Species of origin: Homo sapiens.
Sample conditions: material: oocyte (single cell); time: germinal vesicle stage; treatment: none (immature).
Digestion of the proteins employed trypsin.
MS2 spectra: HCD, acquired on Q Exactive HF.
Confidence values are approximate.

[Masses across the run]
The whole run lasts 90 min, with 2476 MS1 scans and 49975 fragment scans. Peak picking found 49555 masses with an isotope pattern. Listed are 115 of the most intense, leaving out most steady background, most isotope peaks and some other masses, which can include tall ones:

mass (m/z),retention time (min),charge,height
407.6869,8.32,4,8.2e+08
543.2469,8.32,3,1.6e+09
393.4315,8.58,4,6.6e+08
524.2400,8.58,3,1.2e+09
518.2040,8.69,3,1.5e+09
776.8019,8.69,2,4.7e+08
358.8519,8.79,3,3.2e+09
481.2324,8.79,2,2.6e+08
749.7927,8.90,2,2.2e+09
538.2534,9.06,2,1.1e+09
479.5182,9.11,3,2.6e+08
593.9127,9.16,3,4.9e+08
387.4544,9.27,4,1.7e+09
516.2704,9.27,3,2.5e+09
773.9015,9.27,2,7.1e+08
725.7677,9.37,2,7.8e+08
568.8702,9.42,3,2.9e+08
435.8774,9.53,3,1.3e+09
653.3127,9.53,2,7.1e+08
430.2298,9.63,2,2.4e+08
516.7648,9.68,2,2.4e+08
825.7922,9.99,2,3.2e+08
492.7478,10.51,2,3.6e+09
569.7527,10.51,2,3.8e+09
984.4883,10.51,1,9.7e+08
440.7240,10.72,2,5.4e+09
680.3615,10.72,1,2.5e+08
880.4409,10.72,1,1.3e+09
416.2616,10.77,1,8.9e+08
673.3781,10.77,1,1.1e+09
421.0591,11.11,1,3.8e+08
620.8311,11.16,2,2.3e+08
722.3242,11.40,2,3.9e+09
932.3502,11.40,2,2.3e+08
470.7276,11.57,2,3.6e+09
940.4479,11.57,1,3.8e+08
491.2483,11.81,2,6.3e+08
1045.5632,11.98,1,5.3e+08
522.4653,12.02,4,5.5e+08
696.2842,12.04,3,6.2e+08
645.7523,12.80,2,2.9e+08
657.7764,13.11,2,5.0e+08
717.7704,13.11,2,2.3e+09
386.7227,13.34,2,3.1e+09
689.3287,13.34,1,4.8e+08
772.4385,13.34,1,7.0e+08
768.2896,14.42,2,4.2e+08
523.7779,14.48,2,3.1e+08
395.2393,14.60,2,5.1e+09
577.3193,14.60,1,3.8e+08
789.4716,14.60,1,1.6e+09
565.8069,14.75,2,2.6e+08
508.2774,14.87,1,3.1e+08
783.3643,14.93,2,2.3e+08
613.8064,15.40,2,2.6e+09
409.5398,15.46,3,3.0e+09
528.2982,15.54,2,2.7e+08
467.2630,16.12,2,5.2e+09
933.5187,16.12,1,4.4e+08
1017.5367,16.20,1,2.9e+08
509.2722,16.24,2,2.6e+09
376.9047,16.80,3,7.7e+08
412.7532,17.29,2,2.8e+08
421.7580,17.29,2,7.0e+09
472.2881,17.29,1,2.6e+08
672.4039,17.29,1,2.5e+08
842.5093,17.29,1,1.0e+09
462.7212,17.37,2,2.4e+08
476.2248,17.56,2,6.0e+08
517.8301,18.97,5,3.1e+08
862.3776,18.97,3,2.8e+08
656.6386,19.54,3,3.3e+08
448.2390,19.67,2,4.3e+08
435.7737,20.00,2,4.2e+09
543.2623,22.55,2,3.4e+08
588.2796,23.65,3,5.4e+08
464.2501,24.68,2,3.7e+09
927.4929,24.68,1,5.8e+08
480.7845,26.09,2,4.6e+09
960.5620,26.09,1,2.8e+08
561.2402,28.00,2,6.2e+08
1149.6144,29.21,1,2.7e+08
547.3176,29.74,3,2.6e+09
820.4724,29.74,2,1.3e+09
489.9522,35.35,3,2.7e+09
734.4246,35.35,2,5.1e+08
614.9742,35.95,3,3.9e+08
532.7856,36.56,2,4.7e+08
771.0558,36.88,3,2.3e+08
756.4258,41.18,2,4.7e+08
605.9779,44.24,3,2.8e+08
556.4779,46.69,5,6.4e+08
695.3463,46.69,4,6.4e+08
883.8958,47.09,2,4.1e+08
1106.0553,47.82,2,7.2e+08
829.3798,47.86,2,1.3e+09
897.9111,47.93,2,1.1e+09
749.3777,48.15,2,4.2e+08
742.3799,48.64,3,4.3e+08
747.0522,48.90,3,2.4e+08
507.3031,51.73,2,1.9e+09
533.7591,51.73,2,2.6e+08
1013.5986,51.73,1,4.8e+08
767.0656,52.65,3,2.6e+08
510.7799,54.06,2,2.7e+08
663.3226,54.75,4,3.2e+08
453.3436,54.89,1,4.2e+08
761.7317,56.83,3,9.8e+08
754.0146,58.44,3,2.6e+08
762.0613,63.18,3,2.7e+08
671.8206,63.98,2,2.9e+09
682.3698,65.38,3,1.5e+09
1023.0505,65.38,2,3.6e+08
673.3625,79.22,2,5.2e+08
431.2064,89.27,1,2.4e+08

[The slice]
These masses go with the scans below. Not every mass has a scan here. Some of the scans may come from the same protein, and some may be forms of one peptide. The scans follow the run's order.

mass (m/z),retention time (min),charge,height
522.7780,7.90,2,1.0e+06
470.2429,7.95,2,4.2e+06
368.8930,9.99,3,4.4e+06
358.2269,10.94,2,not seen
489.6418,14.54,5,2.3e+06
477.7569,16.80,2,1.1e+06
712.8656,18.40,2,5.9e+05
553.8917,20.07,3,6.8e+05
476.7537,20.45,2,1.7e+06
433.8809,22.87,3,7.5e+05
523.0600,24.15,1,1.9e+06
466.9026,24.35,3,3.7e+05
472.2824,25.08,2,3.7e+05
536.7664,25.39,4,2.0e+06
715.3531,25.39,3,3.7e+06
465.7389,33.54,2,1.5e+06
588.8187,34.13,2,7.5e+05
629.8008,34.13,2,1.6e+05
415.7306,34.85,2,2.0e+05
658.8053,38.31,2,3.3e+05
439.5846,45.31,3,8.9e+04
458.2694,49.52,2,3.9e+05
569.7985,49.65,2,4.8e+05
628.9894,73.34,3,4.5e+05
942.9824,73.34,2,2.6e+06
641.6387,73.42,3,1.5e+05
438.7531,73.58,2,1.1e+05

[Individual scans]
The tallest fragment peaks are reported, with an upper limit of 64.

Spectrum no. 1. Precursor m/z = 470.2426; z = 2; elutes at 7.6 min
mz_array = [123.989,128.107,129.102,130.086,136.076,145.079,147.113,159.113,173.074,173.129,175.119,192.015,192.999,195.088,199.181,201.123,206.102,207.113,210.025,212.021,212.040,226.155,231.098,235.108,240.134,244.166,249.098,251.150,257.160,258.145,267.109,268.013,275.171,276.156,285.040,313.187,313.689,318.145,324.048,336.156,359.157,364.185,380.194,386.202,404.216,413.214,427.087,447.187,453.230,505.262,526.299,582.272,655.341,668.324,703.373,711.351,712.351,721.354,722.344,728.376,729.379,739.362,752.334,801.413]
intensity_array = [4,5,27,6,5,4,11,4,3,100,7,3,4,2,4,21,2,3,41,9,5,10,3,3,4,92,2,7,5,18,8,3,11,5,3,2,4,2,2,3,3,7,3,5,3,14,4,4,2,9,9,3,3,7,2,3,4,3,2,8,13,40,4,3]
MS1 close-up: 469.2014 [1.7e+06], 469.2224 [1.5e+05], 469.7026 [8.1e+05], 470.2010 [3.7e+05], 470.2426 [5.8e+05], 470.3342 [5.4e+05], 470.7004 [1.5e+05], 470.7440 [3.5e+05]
Peaks accounted for:
* 129.102 = y1-18
* 130.086 = y1-17
* 136.076 = Y immonium
* 147.113 = y1
* 173.129 = a2
* 201.123 = b2
* 207.113 = internal-AY-28
* 231.098 = internal-TE
* 235.108 = internal-AY
* 244.166 = a3
* 257.160 = y2-18
* 258.145 = y2-17
* 275.171 = y2
* 318.145 = internal-AYT-18
* 336.156 = internal-AYT
* 359.157 = internal-TEQ
* 386.202 = y3-18
* 404.216 = y3
* 505.262 = y4
* 668.324 = y5
* 721.354 = y6-18
* 739.362 = y6
Candidates, best first:
1) TVAYTEQK | almost certain

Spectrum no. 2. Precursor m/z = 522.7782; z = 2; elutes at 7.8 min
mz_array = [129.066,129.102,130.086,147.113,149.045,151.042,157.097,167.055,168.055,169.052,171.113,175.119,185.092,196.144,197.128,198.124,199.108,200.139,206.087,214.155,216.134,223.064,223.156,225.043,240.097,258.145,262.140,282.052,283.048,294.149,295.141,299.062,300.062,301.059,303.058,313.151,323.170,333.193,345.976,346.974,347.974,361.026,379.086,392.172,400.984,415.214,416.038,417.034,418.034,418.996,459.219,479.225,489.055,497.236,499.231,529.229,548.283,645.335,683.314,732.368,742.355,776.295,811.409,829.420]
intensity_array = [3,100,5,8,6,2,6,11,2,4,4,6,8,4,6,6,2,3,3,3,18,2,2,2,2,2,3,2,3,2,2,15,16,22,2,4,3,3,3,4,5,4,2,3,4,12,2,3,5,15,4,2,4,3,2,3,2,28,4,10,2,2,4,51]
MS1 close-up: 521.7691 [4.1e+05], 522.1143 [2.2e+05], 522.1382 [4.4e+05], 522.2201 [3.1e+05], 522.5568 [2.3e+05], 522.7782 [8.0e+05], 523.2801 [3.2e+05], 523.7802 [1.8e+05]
Peaks accounted for:
* 129.102 = y1-18
* 130.086 = y1-17
* 147.113 = y1
* 198.124 = b2-18
* 199.108 = b2-17
* 216.134 = b2
* 295.141 = internal-PSQ-18
* 313.151 = internal-PSQ
* 323.170 = y5(2+)
* 333.193 = y2
* 415.214 = y7(2+)
* 497.236 = internal-PSPSQ
* 499.231 = internal-PSQW
* 548.283 = y4
* 645.335 = y5
* 683.314 = internal-PSPSQW
* 732.368 = y6
* 811.409 = y7-18
* 829.420 = y7
Candidates, best first:
1) SKPSPSQWK | almost certain

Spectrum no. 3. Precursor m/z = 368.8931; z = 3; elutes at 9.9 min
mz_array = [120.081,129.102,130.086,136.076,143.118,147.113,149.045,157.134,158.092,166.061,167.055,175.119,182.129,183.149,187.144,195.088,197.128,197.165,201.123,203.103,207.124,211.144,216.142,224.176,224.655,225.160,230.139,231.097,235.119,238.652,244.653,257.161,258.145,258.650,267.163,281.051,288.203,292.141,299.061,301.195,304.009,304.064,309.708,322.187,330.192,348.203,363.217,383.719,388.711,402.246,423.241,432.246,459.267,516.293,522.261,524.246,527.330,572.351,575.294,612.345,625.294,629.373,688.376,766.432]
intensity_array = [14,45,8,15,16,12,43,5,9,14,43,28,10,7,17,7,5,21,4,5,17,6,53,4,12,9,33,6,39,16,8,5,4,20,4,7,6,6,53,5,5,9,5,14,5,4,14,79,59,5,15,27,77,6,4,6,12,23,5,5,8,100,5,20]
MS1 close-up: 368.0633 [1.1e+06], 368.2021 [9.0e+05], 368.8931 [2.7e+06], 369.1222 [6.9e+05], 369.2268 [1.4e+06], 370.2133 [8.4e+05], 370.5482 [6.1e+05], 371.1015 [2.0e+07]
Peaks accounted for:
* 158.092 = y1-17
* 175.119 = y1
* 183.149 = internal-LP-28
* 195.088 = internal-HG
* 207.124 = internal-PH-28
* 211.144 = internal-LP
* 224.176 = b2-18
* 225.160 = b2-17
* 230.139 = y4(2+)
* 235.119 = internal-PH
* 238.652 = b4(2+)
* 258.650 = b5-17(2+)
* 267.163 = b5(2+)
* 288.203 = y2
* 292.141 = internal-PHG
* 348.203 = internal-LPH
* 363.217 = precursor-17(3+)
* 383.719 = y7(2+)
* 402.246 = y3
* 432.246 = y8(2+)
* 459.267 = y4
* 516.293 = b5-17
* 572.351 = y5
* 612.345 = y6-17
* 629.373 = y6
* 766.432 = y7
Candidates, best first:
1) KLPHGLGNLR | almost certain

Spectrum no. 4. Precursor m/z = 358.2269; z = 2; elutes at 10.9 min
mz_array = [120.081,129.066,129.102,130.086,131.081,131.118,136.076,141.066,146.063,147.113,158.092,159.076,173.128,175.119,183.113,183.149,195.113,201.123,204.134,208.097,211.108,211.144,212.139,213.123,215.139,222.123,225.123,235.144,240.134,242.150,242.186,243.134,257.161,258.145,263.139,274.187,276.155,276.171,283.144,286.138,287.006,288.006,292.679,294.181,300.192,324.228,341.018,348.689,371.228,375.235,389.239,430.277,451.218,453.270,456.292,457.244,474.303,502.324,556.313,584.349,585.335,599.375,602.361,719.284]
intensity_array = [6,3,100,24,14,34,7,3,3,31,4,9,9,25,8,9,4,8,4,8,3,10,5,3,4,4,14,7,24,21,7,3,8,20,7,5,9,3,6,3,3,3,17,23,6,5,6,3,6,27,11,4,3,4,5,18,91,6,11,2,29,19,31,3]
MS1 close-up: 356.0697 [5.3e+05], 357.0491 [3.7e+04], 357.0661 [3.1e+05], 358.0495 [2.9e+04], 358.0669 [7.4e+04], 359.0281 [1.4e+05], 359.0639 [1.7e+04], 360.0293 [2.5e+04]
Peaks accounted for:
* 129.102 = y1-18
* 130.086 = y1-17
* 147.113 = y1
* 204.134 = y2
* 212.139 = b4-18(2+)
* 225.123 = b2-17
* 242.150 = b2
* 257.161 = y3-18
* 258.145 = y3-17
* 276.171 = b6-18(2+)
* 474.303 = y5
* 585.335 = y6-17
* 602.361 = y6
Candidates, best first:
1) IQKAAGK | more likely than not

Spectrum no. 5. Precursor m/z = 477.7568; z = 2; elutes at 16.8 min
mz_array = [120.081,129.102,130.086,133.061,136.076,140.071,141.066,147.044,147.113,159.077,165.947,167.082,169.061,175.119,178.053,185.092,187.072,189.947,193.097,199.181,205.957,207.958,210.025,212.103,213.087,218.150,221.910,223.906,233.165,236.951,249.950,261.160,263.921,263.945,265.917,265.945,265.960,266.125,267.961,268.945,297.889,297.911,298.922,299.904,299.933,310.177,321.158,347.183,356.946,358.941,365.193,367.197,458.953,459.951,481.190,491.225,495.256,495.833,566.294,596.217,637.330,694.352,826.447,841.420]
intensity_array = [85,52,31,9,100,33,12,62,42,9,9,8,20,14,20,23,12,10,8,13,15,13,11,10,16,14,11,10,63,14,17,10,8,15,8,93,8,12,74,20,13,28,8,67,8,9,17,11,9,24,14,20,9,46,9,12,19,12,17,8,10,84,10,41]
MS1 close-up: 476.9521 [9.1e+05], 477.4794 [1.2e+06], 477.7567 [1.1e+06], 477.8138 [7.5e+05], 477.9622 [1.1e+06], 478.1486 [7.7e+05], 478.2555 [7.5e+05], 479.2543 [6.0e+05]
Peaks accounted for:
* 120.081 = F immonium
* 129.102 = y1-18
* 130.086 = y1-17
* 136.076 = Y immonium
* 147.113 = y1
* 233.165 = a2
* 261.160 = b2
* 310.177 = y2
* 367.197 = y3
* 495.256 = y5
* 566.294 = y6
* 637.330 = y7
* 694.352 = y8
* 841.420 = y9
Candidates, best first:
1) IFGAAGAGYK | almost certain

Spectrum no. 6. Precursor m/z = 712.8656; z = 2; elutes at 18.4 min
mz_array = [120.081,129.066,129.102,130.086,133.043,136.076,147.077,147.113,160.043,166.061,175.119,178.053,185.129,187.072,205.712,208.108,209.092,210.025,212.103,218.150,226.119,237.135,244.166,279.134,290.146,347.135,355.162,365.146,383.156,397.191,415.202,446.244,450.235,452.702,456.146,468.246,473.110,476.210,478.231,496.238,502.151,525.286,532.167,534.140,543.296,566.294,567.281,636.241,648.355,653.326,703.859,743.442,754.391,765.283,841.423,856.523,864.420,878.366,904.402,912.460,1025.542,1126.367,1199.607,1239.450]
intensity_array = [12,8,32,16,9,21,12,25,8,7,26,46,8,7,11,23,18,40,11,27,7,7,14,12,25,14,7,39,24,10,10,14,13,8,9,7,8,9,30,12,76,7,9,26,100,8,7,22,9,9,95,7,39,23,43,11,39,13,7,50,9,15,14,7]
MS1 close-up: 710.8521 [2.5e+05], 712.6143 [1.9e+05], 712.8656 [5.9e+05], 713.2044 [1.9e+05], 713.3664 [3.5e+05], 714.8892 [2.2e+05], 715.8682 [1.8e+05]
Peaks accounted for:
* 129.102 = y1-18
* 130.086 = y1-17
* 147.113 = y1
* 185.129 = internal-LA
* 208.108 = b2-18
* 209.092 = b2-17
* 212.103 = internal-PN
* 218.150 = y2
* 226.119 = b2
* 383.156 = b4-17
* 397.191 = internal-PPMA
* 446.244 = y4
* 496.238 = b5-17
* 543.296 = y5
* 566.294 = b6-18
* 567.281 = b6-17
* 653.326 = b7-18
* 703.859 = precursor-18(2+)
* 754.391 = y7
* 841.423 = y8
* 864.420 = b9-18
* 912.460 = y9
* 1025.542 = y10
* 1199.607 = y12
Candidates, best first:
1) QPSSLASPNPPMAK | almost certain

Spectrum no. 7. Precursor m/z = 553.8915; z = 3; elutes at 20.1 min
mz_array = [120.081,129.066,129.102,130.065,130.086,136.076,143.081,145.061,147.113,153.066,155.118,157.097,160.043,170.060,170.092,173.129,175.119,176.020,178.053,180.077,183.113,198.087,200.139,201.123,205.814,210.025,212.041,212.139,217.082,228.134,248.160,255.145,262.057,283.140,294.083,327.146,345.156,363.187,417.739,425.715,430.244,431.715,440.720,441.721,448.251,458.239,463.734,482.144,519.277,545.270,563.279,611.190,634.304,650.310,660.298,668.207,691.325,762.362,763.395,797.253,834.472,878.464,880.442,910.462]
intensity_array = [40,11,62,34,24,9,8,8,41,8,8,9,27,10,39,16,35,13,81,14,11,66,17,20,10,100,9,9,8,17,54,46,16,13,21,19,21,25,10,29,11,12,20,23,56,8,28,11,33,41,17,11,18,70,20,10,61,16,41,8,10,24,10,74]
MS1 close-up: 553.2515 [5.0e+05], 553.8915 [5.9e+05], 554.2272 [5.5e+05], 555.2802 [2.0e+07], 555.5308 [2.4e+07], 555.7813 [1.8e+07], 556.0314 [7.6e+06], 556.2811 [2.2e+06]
Peaks accounted for:
* 129.102 = y1-18
* 130.086 = y1-17
* 147.113 = y1
* 173.129 = a2
* 183.113 = b2-18
* 201.123 = b2
* 248.160 = y2
* 363.187 = y3
* 482.144 = b4
* 519.277 = y5
* 611.190 = b5
* 634.304 = y6
* 691.325 = y7
* 762.362 = y8
Candidates, best first:
1) LSVEESEAAGDGVDTK + an iron(III) ion in place of three protons (+52.911 Da) (site open) | highly likely

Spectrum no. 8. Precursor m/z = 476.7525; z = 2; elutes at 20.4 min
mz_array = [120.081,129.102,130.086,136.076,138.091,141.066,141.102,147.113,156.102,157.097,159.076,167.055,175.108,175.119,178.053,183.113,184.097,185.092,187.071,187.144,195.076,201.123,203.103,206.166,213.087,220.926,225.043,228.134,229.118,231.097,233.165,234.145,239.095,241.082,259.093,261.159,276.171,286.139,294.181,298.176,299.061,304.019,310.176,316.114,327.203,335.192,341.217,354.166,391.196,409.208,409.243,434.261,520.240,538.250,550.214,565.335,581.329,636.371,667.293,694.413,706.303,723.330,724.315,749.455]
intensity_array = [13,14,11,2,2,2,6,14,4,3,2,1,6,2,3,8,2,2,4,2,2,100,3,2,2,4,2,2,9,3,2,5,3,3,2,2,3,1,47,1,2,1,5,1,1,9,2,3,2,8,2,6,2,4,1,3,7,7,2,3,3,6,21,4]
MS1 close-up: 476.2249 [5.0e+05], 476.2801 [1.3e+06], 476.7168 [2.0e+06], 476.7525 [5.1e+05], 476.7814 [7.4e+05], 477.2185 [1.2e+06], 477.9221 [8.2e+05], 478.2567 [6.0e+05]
Peaks accounted for:
* 120.081 = F immonium
* 129.102 = y1-18
* 130.086 = y1-17
* 147.113 = y1
* 231.097 = a2
* 234.145 = y2
* 241.082 = b2-18
* 259.093 = b2
* 335.192 = y3
* 354.166 = b3-18
* 434.261 = y4
* 581.329 = y5
* 694.413 = y6
Candidates, best first:
1) EELFVTSK | almost certain

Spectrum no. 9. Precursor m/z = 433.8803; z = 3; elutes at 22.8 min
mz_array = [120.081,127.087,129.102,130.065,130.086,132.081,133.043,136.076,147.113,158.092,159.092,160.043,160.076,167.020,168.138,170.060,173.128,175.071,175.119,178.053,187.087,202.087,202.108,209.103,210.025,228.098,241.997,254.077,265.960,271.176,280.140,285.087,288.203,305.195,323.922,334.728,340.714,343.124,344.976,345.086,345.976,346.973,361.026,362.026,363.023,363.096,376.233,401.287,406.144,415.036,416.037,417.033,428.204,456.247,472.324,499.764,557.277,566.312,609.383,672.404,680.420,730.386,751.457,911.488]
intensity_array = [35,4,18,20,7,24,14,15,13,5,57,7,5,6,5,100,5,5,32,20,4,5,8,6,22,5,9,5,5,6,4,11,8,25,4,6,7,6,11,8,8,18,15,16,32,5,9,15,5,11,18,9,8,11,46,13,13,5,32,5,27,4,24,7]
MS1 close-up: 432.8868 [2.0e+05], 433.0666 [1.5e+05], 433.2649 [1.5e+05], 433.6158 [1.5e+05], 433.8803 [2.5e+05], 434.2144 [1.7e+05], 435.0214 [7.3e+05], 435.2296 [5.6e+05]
Peaks accounted for:
* 133.043 = C(cam) immonium
* 158.092 = y1-17
* 159.092 = W immonium
* 175.119 = y1
* 271.176 = y2-17
* 280.140 = internal-AAH
* 288.203 = y2
* 305.195 = y5(2+)
* 340.714 = y6(2+)
* 345.086 = internal-DSC(cam)-18
* 363.096 = internal-DSC(cam)
* 376.233 = y7(2+)
* 401.287 = y3
* 428.204 = precursor-17(3+)
* 456.247 = y8(2+)
* 472.324 = y4
* 499.764 = y9(2+)
* 557.277 = y10(2+)
* 609.383 = y5
* 680.420 = y6
* 751.457 = y7
* 911.488 = y8
Candidates, best first:
1) WDSC(cam)AAHAILR | almost certain

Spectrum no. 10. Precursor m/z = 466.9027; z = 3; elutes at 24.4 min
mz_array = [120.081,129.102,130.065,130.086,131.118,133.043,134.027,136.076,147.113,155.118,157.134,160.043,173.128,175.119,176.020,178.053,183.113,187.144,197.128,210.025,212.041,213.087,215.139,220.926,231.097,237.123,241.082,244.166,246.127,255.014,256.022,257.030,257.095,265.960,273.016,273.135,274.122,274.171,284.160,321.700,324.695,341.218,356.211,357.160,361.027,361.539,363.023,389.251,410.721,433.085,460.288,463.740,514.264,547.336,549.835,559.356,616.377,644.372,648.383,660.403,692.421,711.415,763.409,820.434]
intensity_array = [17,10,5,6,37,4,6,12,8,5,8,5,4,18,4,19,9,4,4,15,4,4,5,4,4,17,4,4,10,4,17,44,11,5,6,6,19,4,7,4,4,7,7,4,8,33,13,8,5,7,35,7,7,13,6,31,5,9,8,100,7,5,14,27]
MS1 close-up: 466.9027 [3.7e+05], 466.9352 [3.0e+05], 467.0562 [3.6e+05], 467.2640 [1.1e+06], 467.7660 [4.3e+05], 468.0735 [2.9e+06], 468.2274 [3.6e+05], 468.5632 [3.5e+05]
Peaks accounted for:
* 120.081 = F immonium
* 136.076 = Y immonium
* 175.119 = y1
* 231.097 = a2
* 241.082 = b2-18
* 274.171 = y4(2+)
* 324.695 = y5(2+)
* 463.740 = y7(2+)
* 514.264 = y8(2+)
* 547.336 = y4
* 648.383 = y5
* 763.409 = y6
Candidates, best first:
1) EEITYDTPFKR | highly likely
Probable second peptide in the scan: LC(cam)TVATLR [z=2] - b2 274.122, y3 389.251, y4 460.288, y5 559.356, y6 660.403, y7 820.434

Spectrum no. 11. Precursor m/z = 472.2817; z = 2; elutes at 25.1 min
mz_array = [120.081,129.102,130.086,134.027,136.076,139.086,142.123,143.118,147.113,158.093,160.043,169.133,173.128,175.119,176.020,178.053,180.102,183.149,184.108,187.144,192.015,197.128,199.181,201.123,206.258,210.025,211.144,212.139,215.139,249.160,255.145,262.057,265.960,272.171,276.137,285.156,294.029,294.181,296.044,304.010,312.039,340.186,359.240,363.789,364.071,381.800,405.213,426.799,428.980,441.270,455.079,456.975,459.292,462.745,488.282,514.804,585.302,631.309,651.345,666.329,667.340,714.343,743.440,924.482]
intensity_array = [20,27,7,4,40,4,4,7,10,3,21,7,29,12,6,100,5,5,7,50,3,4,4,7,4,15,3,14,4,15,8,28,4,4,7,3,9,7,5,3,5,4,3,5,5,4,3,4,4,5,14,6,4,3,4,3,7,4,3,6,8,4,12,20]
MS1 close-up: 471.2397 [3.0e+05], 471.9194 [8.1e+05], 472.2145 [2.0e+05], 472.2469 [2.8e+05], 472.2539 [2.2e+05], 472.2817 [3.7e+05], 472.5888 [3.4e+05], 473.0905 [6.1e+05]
Peaks accounted for:
* 129.102 = y1-18
* 130.086 = y1-17
* 147.113 = y1
* 173.128 = a2
* 201.123 = b2
* 294.181 = y5(2+)
* 459.292 = y4
* 743.440 = y7
Candidates, best first:
1) ISGVQVNVK | about even
2) SLGNILQAK | less likely
The evidence is split between these peptides.

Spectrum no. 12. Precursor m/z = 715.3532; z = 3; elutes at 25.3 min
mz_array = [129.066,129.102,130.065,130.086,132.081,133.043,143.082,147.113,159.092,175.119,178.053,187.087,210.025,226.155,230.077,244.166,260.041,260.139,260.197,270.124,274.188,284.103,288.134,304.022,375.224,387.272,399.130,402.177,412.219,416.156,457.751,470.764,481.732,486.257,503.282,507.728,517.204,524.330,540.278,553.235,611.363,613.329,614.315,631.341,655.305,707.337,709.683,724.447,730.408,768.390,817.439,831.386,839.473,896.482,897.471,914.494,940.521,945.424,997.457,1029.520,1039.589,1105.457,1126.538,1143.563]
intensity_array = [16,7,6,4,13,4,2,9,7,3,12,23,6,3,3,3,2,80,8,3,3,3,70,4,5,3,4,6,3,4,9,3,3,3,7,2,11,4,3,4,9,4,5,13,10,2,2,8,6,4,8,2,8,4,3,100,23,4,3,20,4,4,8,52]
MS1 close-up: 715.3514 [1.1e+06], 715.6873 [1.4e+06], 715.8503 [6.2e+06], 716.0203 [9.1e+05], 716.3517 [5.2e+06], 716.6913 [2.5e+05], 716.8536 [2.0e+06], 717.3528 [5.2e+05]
Peaks accounted for:
* 133.043 = C(cam) immonium
* 175.119 = y1
* 226.155 = b2
* 274.188 = y2
* 387.272 = y3
* 470.764 = y8(2+)
* 524.330 = y4
* 553.235 = b11(2+)
* 611.363 = y5
* 709.683 = precursor-17(3+)
* 724.447 = y6
* 831.386 = b9
* 839.473 = y7
* 940.521 = y8
* 945.424 = b10
* 1039.589 = y9
* 1105.457 = b11
Candidates, best first:
1) KPTDGASSSNC(cam)VTDISHLVR | highly likely

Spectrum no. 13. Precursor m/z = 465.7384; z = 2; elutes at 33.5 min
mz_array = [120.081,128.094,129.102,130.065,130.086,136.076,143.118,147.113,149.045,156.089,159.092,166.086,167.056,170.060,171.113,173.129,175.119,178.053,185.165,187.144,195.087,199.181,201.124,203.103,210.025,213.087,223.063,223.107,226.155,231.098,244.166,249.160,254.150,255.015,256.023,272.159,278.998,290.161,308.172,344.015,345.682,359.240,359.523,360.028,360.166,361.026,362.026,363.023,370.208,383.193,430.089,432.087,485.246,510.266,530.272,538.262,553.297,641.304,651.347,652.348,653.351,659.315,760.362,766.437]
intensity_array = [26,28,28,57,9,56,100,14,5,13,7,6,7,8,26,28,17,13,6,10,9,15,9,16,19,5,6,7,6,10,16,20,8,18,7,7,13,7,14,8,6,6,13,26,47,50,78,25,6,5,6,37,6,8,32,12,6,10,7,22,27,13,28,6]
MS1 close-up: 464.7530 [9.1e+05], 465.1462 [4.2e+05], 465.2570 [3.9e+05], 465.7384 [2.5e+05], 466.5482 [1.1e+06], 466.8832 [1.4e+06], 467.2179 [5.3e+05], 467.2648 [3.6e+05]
Peaks accounted for:
* 120.081 = F immonium
* 143.118 = a2
* 166.086 = y1
* 171.113 = b2
* 223.107 = y2
* 244.166 = a3
* 254.150 = b3-18
* 272.159 = b3
* 308.172 = internal-GLH
* 345.682 = b7-18(2+)
* 360.166 = y3
* 383.193 = b8(2+)
* 530.272 = y5
* 553.297 = b6-18
* 641.304 = y6-18
* 659.315 = y6
* 760.362 = y7
Candidates, best first:
1) GLTEGLHGF | almost certain

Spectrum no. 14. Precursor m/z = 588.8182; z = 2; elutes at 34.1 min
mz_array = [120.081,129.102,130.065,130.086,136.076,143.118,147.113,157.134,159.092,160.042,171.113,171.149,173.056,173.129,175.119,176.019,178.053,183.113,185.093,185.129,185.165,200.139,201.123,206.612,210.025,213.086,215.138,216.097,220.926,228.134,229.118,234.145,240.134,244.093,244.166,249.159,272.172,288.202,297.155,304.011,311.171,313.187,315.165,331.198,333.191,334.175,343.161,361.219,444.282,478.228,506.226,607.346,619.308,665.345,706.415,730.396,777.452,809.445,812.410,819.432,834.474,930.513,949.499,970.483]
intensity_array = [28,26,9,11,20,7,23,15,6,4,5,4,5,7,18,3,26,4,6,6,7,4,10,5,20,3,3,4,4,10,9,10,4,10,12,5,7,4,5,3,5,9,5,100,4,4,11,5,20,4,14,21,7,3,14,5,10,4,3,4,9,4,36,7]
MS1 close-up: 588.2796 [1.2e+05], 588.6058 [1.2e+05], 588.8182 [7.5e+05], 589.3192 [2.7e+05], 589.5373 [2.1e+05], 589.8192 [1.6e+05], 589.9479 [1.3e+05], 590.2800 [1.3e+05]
Peaks accounted for:
* 129.102 = y1-18
* 130.086 = y1-17
* 136.076 = Y immonium
* 143.118 = internal-GL-28
* 147.113 = y1
* 171.113 = internal-GL
* 173.056 = internal-N(deam)G
* 185.093 = internal-PS
* 200.139 = a3
* 201.123 = internal-LN(deam)-28
* 228.134 = b3
* 229.118 = internal-LN(deam)
* 234.145 = y2
* 244.093 = internal-N(deam)GA
* 313.187 = y3-18
* 315.165 = a4
* 331.198 = y3
* 334.175 = internal-AVY
* 343.161 = b4
* 444.282 = y4
* 607.346 = y5
* 706.415 = y6
* 777.452 = y7
* 834.474 = y8
* 949.499 = y9
Candidates, best first:
1) GGLN(deam)GAVYLPSK | almost certain

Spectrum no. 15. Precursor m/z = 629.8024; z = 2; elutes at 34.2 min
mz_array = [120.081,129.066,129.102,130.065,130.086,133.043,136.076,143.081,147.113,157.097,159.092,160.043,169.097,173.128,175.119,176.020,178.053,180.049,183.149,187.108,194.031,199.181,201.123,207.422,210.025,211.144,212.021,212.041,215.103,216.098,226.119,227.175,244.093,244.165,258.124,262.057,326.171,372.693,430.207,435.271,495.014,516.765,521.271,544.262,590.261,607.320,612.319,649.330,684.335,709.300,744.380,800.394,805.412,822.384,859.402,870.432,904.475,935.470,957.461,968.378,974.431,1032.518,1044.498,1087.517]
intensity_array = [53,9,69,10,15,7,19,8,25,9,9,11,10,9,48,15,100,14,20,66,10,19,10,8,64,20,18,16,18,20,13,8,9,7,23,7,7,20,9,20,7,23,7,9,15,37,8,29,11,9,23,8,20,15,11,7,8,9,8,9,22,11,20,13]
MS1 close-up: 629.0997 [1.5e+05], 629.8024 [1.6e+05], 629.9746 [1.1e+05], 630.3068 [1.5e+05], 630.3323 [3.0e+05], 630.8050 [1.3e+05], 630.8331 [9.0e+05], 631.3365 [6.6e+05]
Peaks accounted for:
* 129.102 = y1-18
* 130.086 = y1-17
* 136.076 = Y immonium
* 147.113 = y1
* 159.092 = W immonium
* 187.108 = a2
* 215.103 = b2
* 521.271 = y4
* 684.335 = y5
* 870.432 = y7
* 957.461 = y8
* 1044.498 = y9
Candidates, best first:
1) DVSSSVYSTWK | almost certain

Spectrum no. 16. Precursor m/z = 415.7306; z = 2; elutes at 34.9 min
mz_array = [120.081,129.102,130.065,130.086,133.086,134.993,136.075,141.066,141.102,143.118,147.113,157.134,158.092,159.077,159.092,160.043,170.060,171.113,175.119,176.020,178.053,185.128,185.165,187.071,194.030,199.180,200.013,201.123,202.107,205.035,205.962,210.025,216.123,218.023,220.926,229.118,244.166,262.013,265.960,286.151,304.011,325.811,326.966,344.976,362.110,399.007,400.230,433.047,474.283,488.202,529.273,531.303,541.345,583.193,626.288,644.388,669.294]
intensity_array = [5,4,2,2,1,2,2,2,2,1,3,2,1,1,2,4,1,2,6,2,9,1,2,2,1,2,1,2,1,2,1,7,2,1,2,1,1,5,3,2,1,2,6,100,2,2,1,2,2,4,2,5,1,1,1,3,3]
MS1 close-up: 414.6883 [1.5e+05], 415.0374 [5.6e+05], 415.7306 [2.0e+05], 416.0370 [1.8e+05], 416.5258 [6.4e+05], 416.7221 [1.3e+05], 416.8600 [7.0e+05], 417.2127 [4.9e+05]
Peaks accounted for:
* 158.092 = y1-17
* 159.077 = a2
* 159.092 = W immonium
* 175.119 = y1
* 187.071 = b2
* 474.283 = y3
* 531.303 = y4
* 644.388 = y5
Candidates, best first:
1) ADLGLWR | highly likely

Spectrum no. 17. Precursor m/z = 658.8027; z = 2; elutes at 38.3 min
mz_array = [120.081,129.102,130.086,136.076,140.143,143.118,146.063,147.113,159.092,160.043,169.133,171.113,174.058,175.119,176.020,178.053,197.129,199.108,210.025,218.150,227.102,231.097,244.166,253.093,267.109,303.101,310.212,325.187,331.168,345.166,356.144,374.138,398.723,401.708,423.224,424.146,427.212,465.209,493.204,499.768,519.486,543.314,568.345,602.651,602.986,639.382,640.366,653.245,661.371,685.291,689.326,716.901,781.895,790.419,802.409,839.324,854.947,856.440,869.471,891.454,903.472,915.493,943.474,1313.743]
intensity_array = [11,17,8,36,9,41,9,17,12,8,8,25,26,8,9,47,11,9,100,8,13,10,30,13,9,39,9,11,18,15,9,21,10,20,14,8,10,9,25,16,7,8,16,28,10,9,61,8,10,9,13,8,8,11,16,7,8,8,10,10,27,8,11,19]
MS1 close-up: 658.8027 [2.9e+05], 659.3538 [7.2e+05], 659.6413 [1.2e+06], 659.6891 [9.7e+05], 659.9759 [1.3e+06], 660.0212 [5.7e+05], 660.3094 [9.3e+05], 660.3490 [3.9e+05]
Peaks accounted for:
* 129.102 = y1-18
* 130.086 = y1-17
* 146.063 = a1
* 147.113 = y1
* 174.058 = b1
* 218.150 = y2
* 303.101 = b2
* 374.138 = b3
* 423.224 = internal-PPLD
* 543.314 = y5
* 640.366 = y6
* 856.440 = y8
* 943.474 = y9
Candidates, best first:
1) (ac)-MEASSEPPLDAK | highly likely

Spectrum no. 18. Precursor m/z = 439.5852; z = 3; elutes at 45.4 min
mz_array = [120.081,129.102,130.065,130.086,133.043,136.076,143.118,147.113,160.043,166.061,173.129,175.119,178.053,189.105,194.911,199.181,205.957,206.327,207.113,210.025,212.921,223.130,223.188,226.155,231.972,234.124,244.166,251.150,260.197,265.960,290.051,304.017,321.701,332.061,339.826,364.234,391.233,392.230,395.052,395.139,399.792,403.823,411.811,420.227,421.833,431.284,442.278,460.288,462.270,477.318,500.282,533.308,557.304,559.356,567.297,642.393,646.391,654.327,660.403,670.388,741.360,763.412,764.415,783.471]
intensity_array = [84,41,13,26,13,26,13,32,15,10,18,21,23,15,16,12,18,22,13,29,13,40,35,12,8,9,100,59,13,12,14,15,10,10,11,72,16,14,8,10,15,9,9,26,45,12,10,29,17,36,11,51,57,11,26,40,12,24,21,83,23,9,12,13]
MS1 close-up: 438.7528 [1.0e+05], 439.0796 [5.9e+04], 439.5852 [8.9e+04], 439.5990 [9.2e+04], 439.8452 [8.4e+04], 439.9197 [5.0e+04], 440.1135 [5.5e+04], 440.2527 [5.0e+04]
Peaks accounted for:
* 120.081 = F immonium
* 129.102 = y1-18
* 130.086 = y1-17
* 133.043 = C(cam) immonium
* 147.113 = y1
* 251.150 = b2
* 260.197 = y2
* 364.234 = b3
* 395.139 = internal-SFC(cam)
* 420.227 = y3
* 477.318 = b4
* 567.297 = y4
* 654.327 = y5
* 741.360 = y6
Candidates, best first:
1) IHLLVSSFC(cam)LK | almost certain

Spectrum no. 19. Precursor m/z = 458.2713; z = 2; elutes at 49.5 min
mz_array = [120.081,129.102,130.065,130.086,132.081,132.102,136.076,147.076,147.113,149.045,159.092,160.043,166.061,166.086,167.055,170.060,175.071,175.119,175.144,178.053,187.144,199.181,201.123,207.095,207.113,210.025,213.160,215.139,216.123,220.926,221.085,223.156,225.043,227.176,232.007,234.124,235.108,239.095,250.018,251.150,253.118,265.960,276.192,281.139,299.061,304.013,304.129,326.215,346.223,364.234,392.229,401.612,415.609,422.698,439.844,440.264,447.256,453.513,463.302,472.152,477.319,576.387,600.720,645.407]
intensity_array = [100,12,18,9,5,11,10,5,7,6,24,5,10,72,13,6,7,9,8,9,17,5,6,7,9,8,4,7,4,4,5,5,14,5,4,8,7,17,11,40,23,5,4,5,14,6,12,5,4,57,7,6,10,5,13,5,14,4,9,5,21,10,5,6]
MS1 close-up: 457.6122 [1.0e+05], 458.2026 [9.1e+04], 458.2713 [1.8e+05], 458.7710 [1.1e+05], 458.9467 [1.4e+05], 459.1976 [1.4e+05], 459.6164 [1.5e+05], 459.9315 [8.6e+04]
Relative to scan 18, this peptide measures about 401.21 Da lighter. Shared peaks include that scan's b2, b3 and b4. Moved by the same mass: that scan's y4 to 166.086 (y1 here), y5 to 253.118 (y2 here).
Peaks accounted for:
* 120.081 = F immonium
* 147.076 = internal-SS-28
* 166.086 = y1
* 175.071 = internal-SS
* 199.181 = internal-LL-28
* 213.160 = internal-LV
* 223.156 = a2
* 227.176 = internal-LL
* 235.108 = y2-18
* 251.150 = b2
* 253.118 = y2
* 346.223 = b3-18
* 364.234 = b3
* 463.302 = internal-HLLV
* 477.319 = b4
* 576.387 = b5
* 645.407 = b6-18
Candidates, best first:
1) IHLLVSSF | almost certain

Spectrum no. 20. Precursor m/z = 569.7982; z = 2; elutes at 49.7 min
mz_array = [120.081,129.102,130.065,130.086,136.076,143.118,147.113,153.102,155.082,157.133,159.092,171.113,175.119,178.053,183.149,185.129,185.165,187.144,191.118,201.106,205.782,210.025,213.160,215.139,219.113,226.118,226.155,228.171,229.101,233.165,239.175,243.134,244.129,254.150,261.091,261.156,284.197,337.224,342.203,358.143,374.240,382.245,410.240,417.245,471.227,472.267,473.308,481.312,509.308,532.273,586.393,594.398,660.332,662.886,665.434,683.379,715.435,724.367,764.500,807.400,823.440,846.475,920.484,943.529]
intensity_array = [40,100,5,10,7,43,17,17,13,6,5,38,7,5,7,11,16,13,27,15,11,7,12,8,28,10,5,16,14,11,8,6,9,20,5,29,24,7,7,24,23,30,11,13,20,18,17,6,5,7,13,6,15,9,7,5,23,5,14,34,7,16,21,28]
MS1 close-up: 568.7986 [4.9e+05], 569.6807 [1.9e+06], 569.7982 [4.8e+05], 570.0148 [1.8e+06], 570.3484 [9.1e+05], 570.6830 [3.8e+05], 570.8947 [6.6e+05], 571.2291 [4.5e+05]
Peaks accounted for:
* 120.081 = F immonium
* 175.119 = y1
* 191.118 = a2
* 219.113 = b2
* 417.245 = y3
* 532.273 = y4
* 660.332 = y5
* 807.400 = y6
* 920.484 = y7
Candidates, best first:
1) AFLFQDIER | almost certain
Probable second peptide in the scan: VAIVKPGVPMEIVLNK [z=3] - y1 147.113, b2 171.113, y2 261.156, b3 284.197, y3 374.240, y4 473.308, y5 586.393, b7 665.434, y6 715.435, b8 764.500, y7 846.475, y8 943.529

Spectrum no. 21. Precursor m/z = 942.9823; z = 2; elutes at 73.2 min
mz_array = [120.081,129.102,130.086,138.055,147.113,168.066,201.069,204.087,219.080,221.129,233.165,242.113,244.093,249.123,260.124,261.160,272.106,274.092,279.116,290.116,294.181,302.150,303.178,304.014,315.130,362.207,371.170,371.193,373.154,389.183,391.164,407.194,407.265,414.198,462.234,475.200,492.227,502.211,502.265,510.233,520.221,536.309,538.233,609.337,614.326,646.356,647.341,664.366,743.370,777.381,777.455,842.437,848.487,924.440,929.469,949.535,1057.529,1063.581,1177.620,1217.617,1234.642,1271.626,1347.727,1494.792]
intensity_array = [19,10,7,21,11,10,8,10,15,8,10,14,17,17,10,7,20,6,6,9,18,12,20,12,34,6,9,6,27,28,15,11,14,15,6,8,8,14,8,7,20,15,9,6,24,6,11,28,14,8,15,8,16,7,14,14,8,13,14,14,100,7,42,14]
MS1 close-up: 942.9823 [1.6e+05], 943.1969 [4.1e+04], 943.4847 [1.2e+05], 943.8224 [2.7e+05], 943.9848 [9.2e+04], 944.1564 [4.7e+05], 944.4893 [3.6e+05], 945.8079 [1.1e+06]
Peaks accounted for:
* 120.081 = F immonium
* 129.102 = y1-18
* 130.086 = y1-17
* 147.113 = y1
* 201.069 = b2-18
* 219.080 = b2
* 221.129 = internal-TF-28
* 233.165 = internal-FI-28
* 242.113 = internal-SAT-18
* 249.123 = internal-TF
* 260.124 = internal-SAT
* 261.160 = internal-FI
* 272.106 = b3-18
* 290.116 = b3
* 294.181 = y2
* 362.207 = internal-TFI
* 371.193 = internal-IQE
* 373.154 = b4-18
* 391.164 = b4
* 407.194 = internal-SATF
* 407.265 = y3
* 520.221 = b5-18
* 536.309 = y4
* 538.233 = b5
* 646.356 = y5-18
* 647.341 = y5-17
* 664.366 = y5
* 777.455 = y6
* 848.487 = y7
* 949.535 = y8
* 1063.581 = y9
* 1177.620 = y10
* 1217.617 = y11-17
* 1234.642 = y11
* 1347.727 = y12
* 1494.792 = y13
Candidates, best first:
1) MSATFIGNNTAIQELFK | almost certain

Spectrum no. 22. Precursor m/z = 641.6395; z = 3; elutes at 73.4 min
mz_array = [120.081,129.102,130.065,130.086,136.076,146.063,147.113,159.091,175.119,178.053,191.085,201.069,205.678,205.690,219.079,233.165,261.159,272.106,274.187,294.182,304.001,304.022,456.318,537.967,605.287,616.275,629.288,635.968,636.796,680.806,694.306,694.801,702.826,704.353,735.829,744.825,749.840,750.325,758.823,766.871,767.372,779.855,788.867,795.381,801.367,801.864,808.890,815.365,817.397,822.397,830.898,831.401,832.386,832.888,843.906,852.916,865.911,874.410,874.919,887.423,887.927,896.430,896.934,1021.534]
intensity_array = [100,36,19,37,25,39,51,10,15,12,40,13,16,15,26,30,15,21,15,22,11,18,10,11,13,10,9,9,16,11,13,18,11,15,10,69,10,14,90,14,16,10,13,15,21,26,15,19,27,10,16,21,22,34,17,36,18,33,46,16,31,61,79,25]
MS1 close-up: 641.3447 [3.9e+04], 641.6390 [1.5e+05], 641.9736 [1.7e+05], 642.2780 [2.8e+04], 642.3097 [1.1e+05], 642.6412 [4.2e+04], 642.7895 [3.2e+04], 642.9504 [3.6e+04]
Against scan 21, the neutral mass is about 37.95 Da heavier. Recurring here: that scan's b2, y1 and y2.
Peaks accounted for:
* 120.081 = F immonium
* 129.102 = y1-18
* 130.086 = y1-17
* 147.113 = y1
* 191.085 = a2
* 201.069 = b2-18
* 219.079 = b2
* 272.106 = b3-18
* 294.182 = y2
* 635.968 = precursor-17(3+)
* 636.796 = y11(2+)
* 766.871 = y13(2+)
* 767.372 = y13(2+) isotope
* 808.890 = y14-17(2+)
* 817.397 = y14(2+)
* 843.906 = y15-18(2+)
* 852.916 = y15(2+)
* 887.423 = y16-18(2+)
* 887.927 = y16-17(2+)
* 896.430 = y16(2+)
* 896.934 = y16(2+) isotope
Candidates, best first:
1) MSATFIGNNTAIQELFK, carrying a calcium ion in place of two protons (+37.947 Da) at an undetermined site | highly likely

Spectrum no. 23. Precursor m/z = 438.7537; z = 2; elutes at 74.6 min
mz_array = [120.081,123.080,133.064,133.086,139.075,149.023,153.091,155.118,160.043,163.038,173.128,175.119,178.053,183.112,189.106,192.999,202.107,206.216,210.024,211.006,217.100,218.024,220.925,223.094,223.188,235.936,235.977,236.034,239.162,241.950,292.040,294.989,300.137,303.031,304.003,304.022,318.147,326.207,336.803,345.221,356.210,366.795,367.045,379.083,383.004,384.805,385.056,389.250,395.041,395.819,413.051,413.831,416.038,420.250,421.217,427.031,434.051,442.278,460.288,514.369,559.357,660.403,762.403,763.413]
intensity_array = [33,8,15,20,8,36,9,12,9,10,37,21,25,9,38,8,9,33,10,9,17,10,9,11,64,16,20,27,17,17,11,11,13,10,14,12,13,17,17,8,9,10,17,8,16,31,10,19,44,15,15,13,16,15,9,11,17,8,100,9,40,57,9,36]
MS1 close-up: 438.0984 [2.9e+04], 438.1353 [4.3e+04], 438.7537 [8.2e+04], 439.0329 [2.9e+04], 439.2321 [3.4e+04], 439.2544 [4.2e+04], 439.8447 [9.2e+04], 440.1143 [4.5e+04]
Peaks accounted for:
* 175.119 = y1
* 300.137 = b3-18
* 318.147 = b3
* 389.250 = y3
* 442.278 = y4-18
* 460.288 = y4
* 559.357 = y5
Candidates, best first:
1) M(ox)AVVATLR | almost certain

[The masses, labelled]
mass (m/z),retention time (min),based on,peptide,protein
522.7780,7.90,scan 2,SKPSPSQWK,CAPRIN2
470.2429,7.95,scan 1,TVAYTEQK,PDIA3
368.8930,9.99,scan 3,KLPHGLGNLR,SHOC2
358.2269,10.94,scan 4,IQKAAGK (uncertain),-
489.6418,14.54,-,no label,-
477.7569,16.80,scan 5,IFGAAGAGYK,INPP1
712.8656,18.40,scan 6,QPSSLASPNPPMAK,CAPRIN2
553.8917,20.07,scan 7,"LSVEESEAAGDGVDTK, carrying an iron(III) ion in place of three protons (+52.911 Da) at an undetermined site",NASP
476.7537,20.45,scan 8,EELFVTSK,AKR1A1
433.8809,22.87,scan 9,WDSC(cam)AAHAILR,INPP1
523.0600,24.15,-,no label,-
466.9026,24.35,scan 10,EEITYDTPFKR,LGALS8
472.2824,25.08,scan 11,ISGVQVNVK (only a guess),-
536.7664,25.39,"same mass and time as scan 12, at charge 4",KPTDGASSSNC(cam)VTDISHLVR,NASP
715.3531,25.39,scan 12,KPTDGASSSNC(cam)VTDISHLVR,NASP
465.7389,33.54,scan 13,GLTEGLHGF,SOD1
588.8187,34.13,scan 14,GGLN(deam)GAVYLPSK,CAPRIN2
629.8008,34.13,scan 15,DVSSSVYSTWK,KIT
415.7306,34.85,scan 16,ADLGLWR,TRIP12
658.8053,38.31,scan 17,(ac)-MEASSEPPLDAK,COMMD6
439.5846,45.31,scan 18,IHLLVSSFC(cam)LK,NLRP14
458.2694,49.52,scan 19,IHLLVSSF,NLRP14
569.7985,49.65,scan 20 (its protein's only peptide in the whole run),AFLFQDIER,NELL1 (rests on one peptide)
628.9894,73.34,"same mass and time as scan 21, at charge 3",MSATFIGNNTAIQELFK,TUBB8
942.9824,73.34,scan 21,MSATFIGNNTAIQELFK,TUBB8
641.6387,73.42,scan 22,"MSATFIGNNTAIQELFK plus a calcium ion in place of two protons (+37.947 Da), site not determined",TUBB8
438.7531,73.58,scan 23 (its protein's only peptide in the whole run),M(ox)AVVATLR,ZNF587B (rests on one peptide)

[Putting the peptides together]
- Scans 2, 6 and 14: 3 peptides of Caprin-2 (CAPRIN2, Q6IMN6). These scans cover residues 238-249, 465-473 and 724-737 of its 1127 residues.
- Scans 5 and 9: 2 peptides of Inositol polyphosphate 1-phosphatase (INPP1, P49441). These scans cover residues 284-293 and 315-325 of its 399 residues.
- Scans 7 and 12: 2 peptides of Nuclear autoantigenic sperm protein (NASP, P49321). These scans cover residues 427-442 and 698-717 of its 788 residues.
- Scans 18 and 19: 2 peptides of NACHT, LRR and PYD domains-containing protein 14 (NLRP14, Q86W24). These scans cover residues 613-623 of its 1093 residues.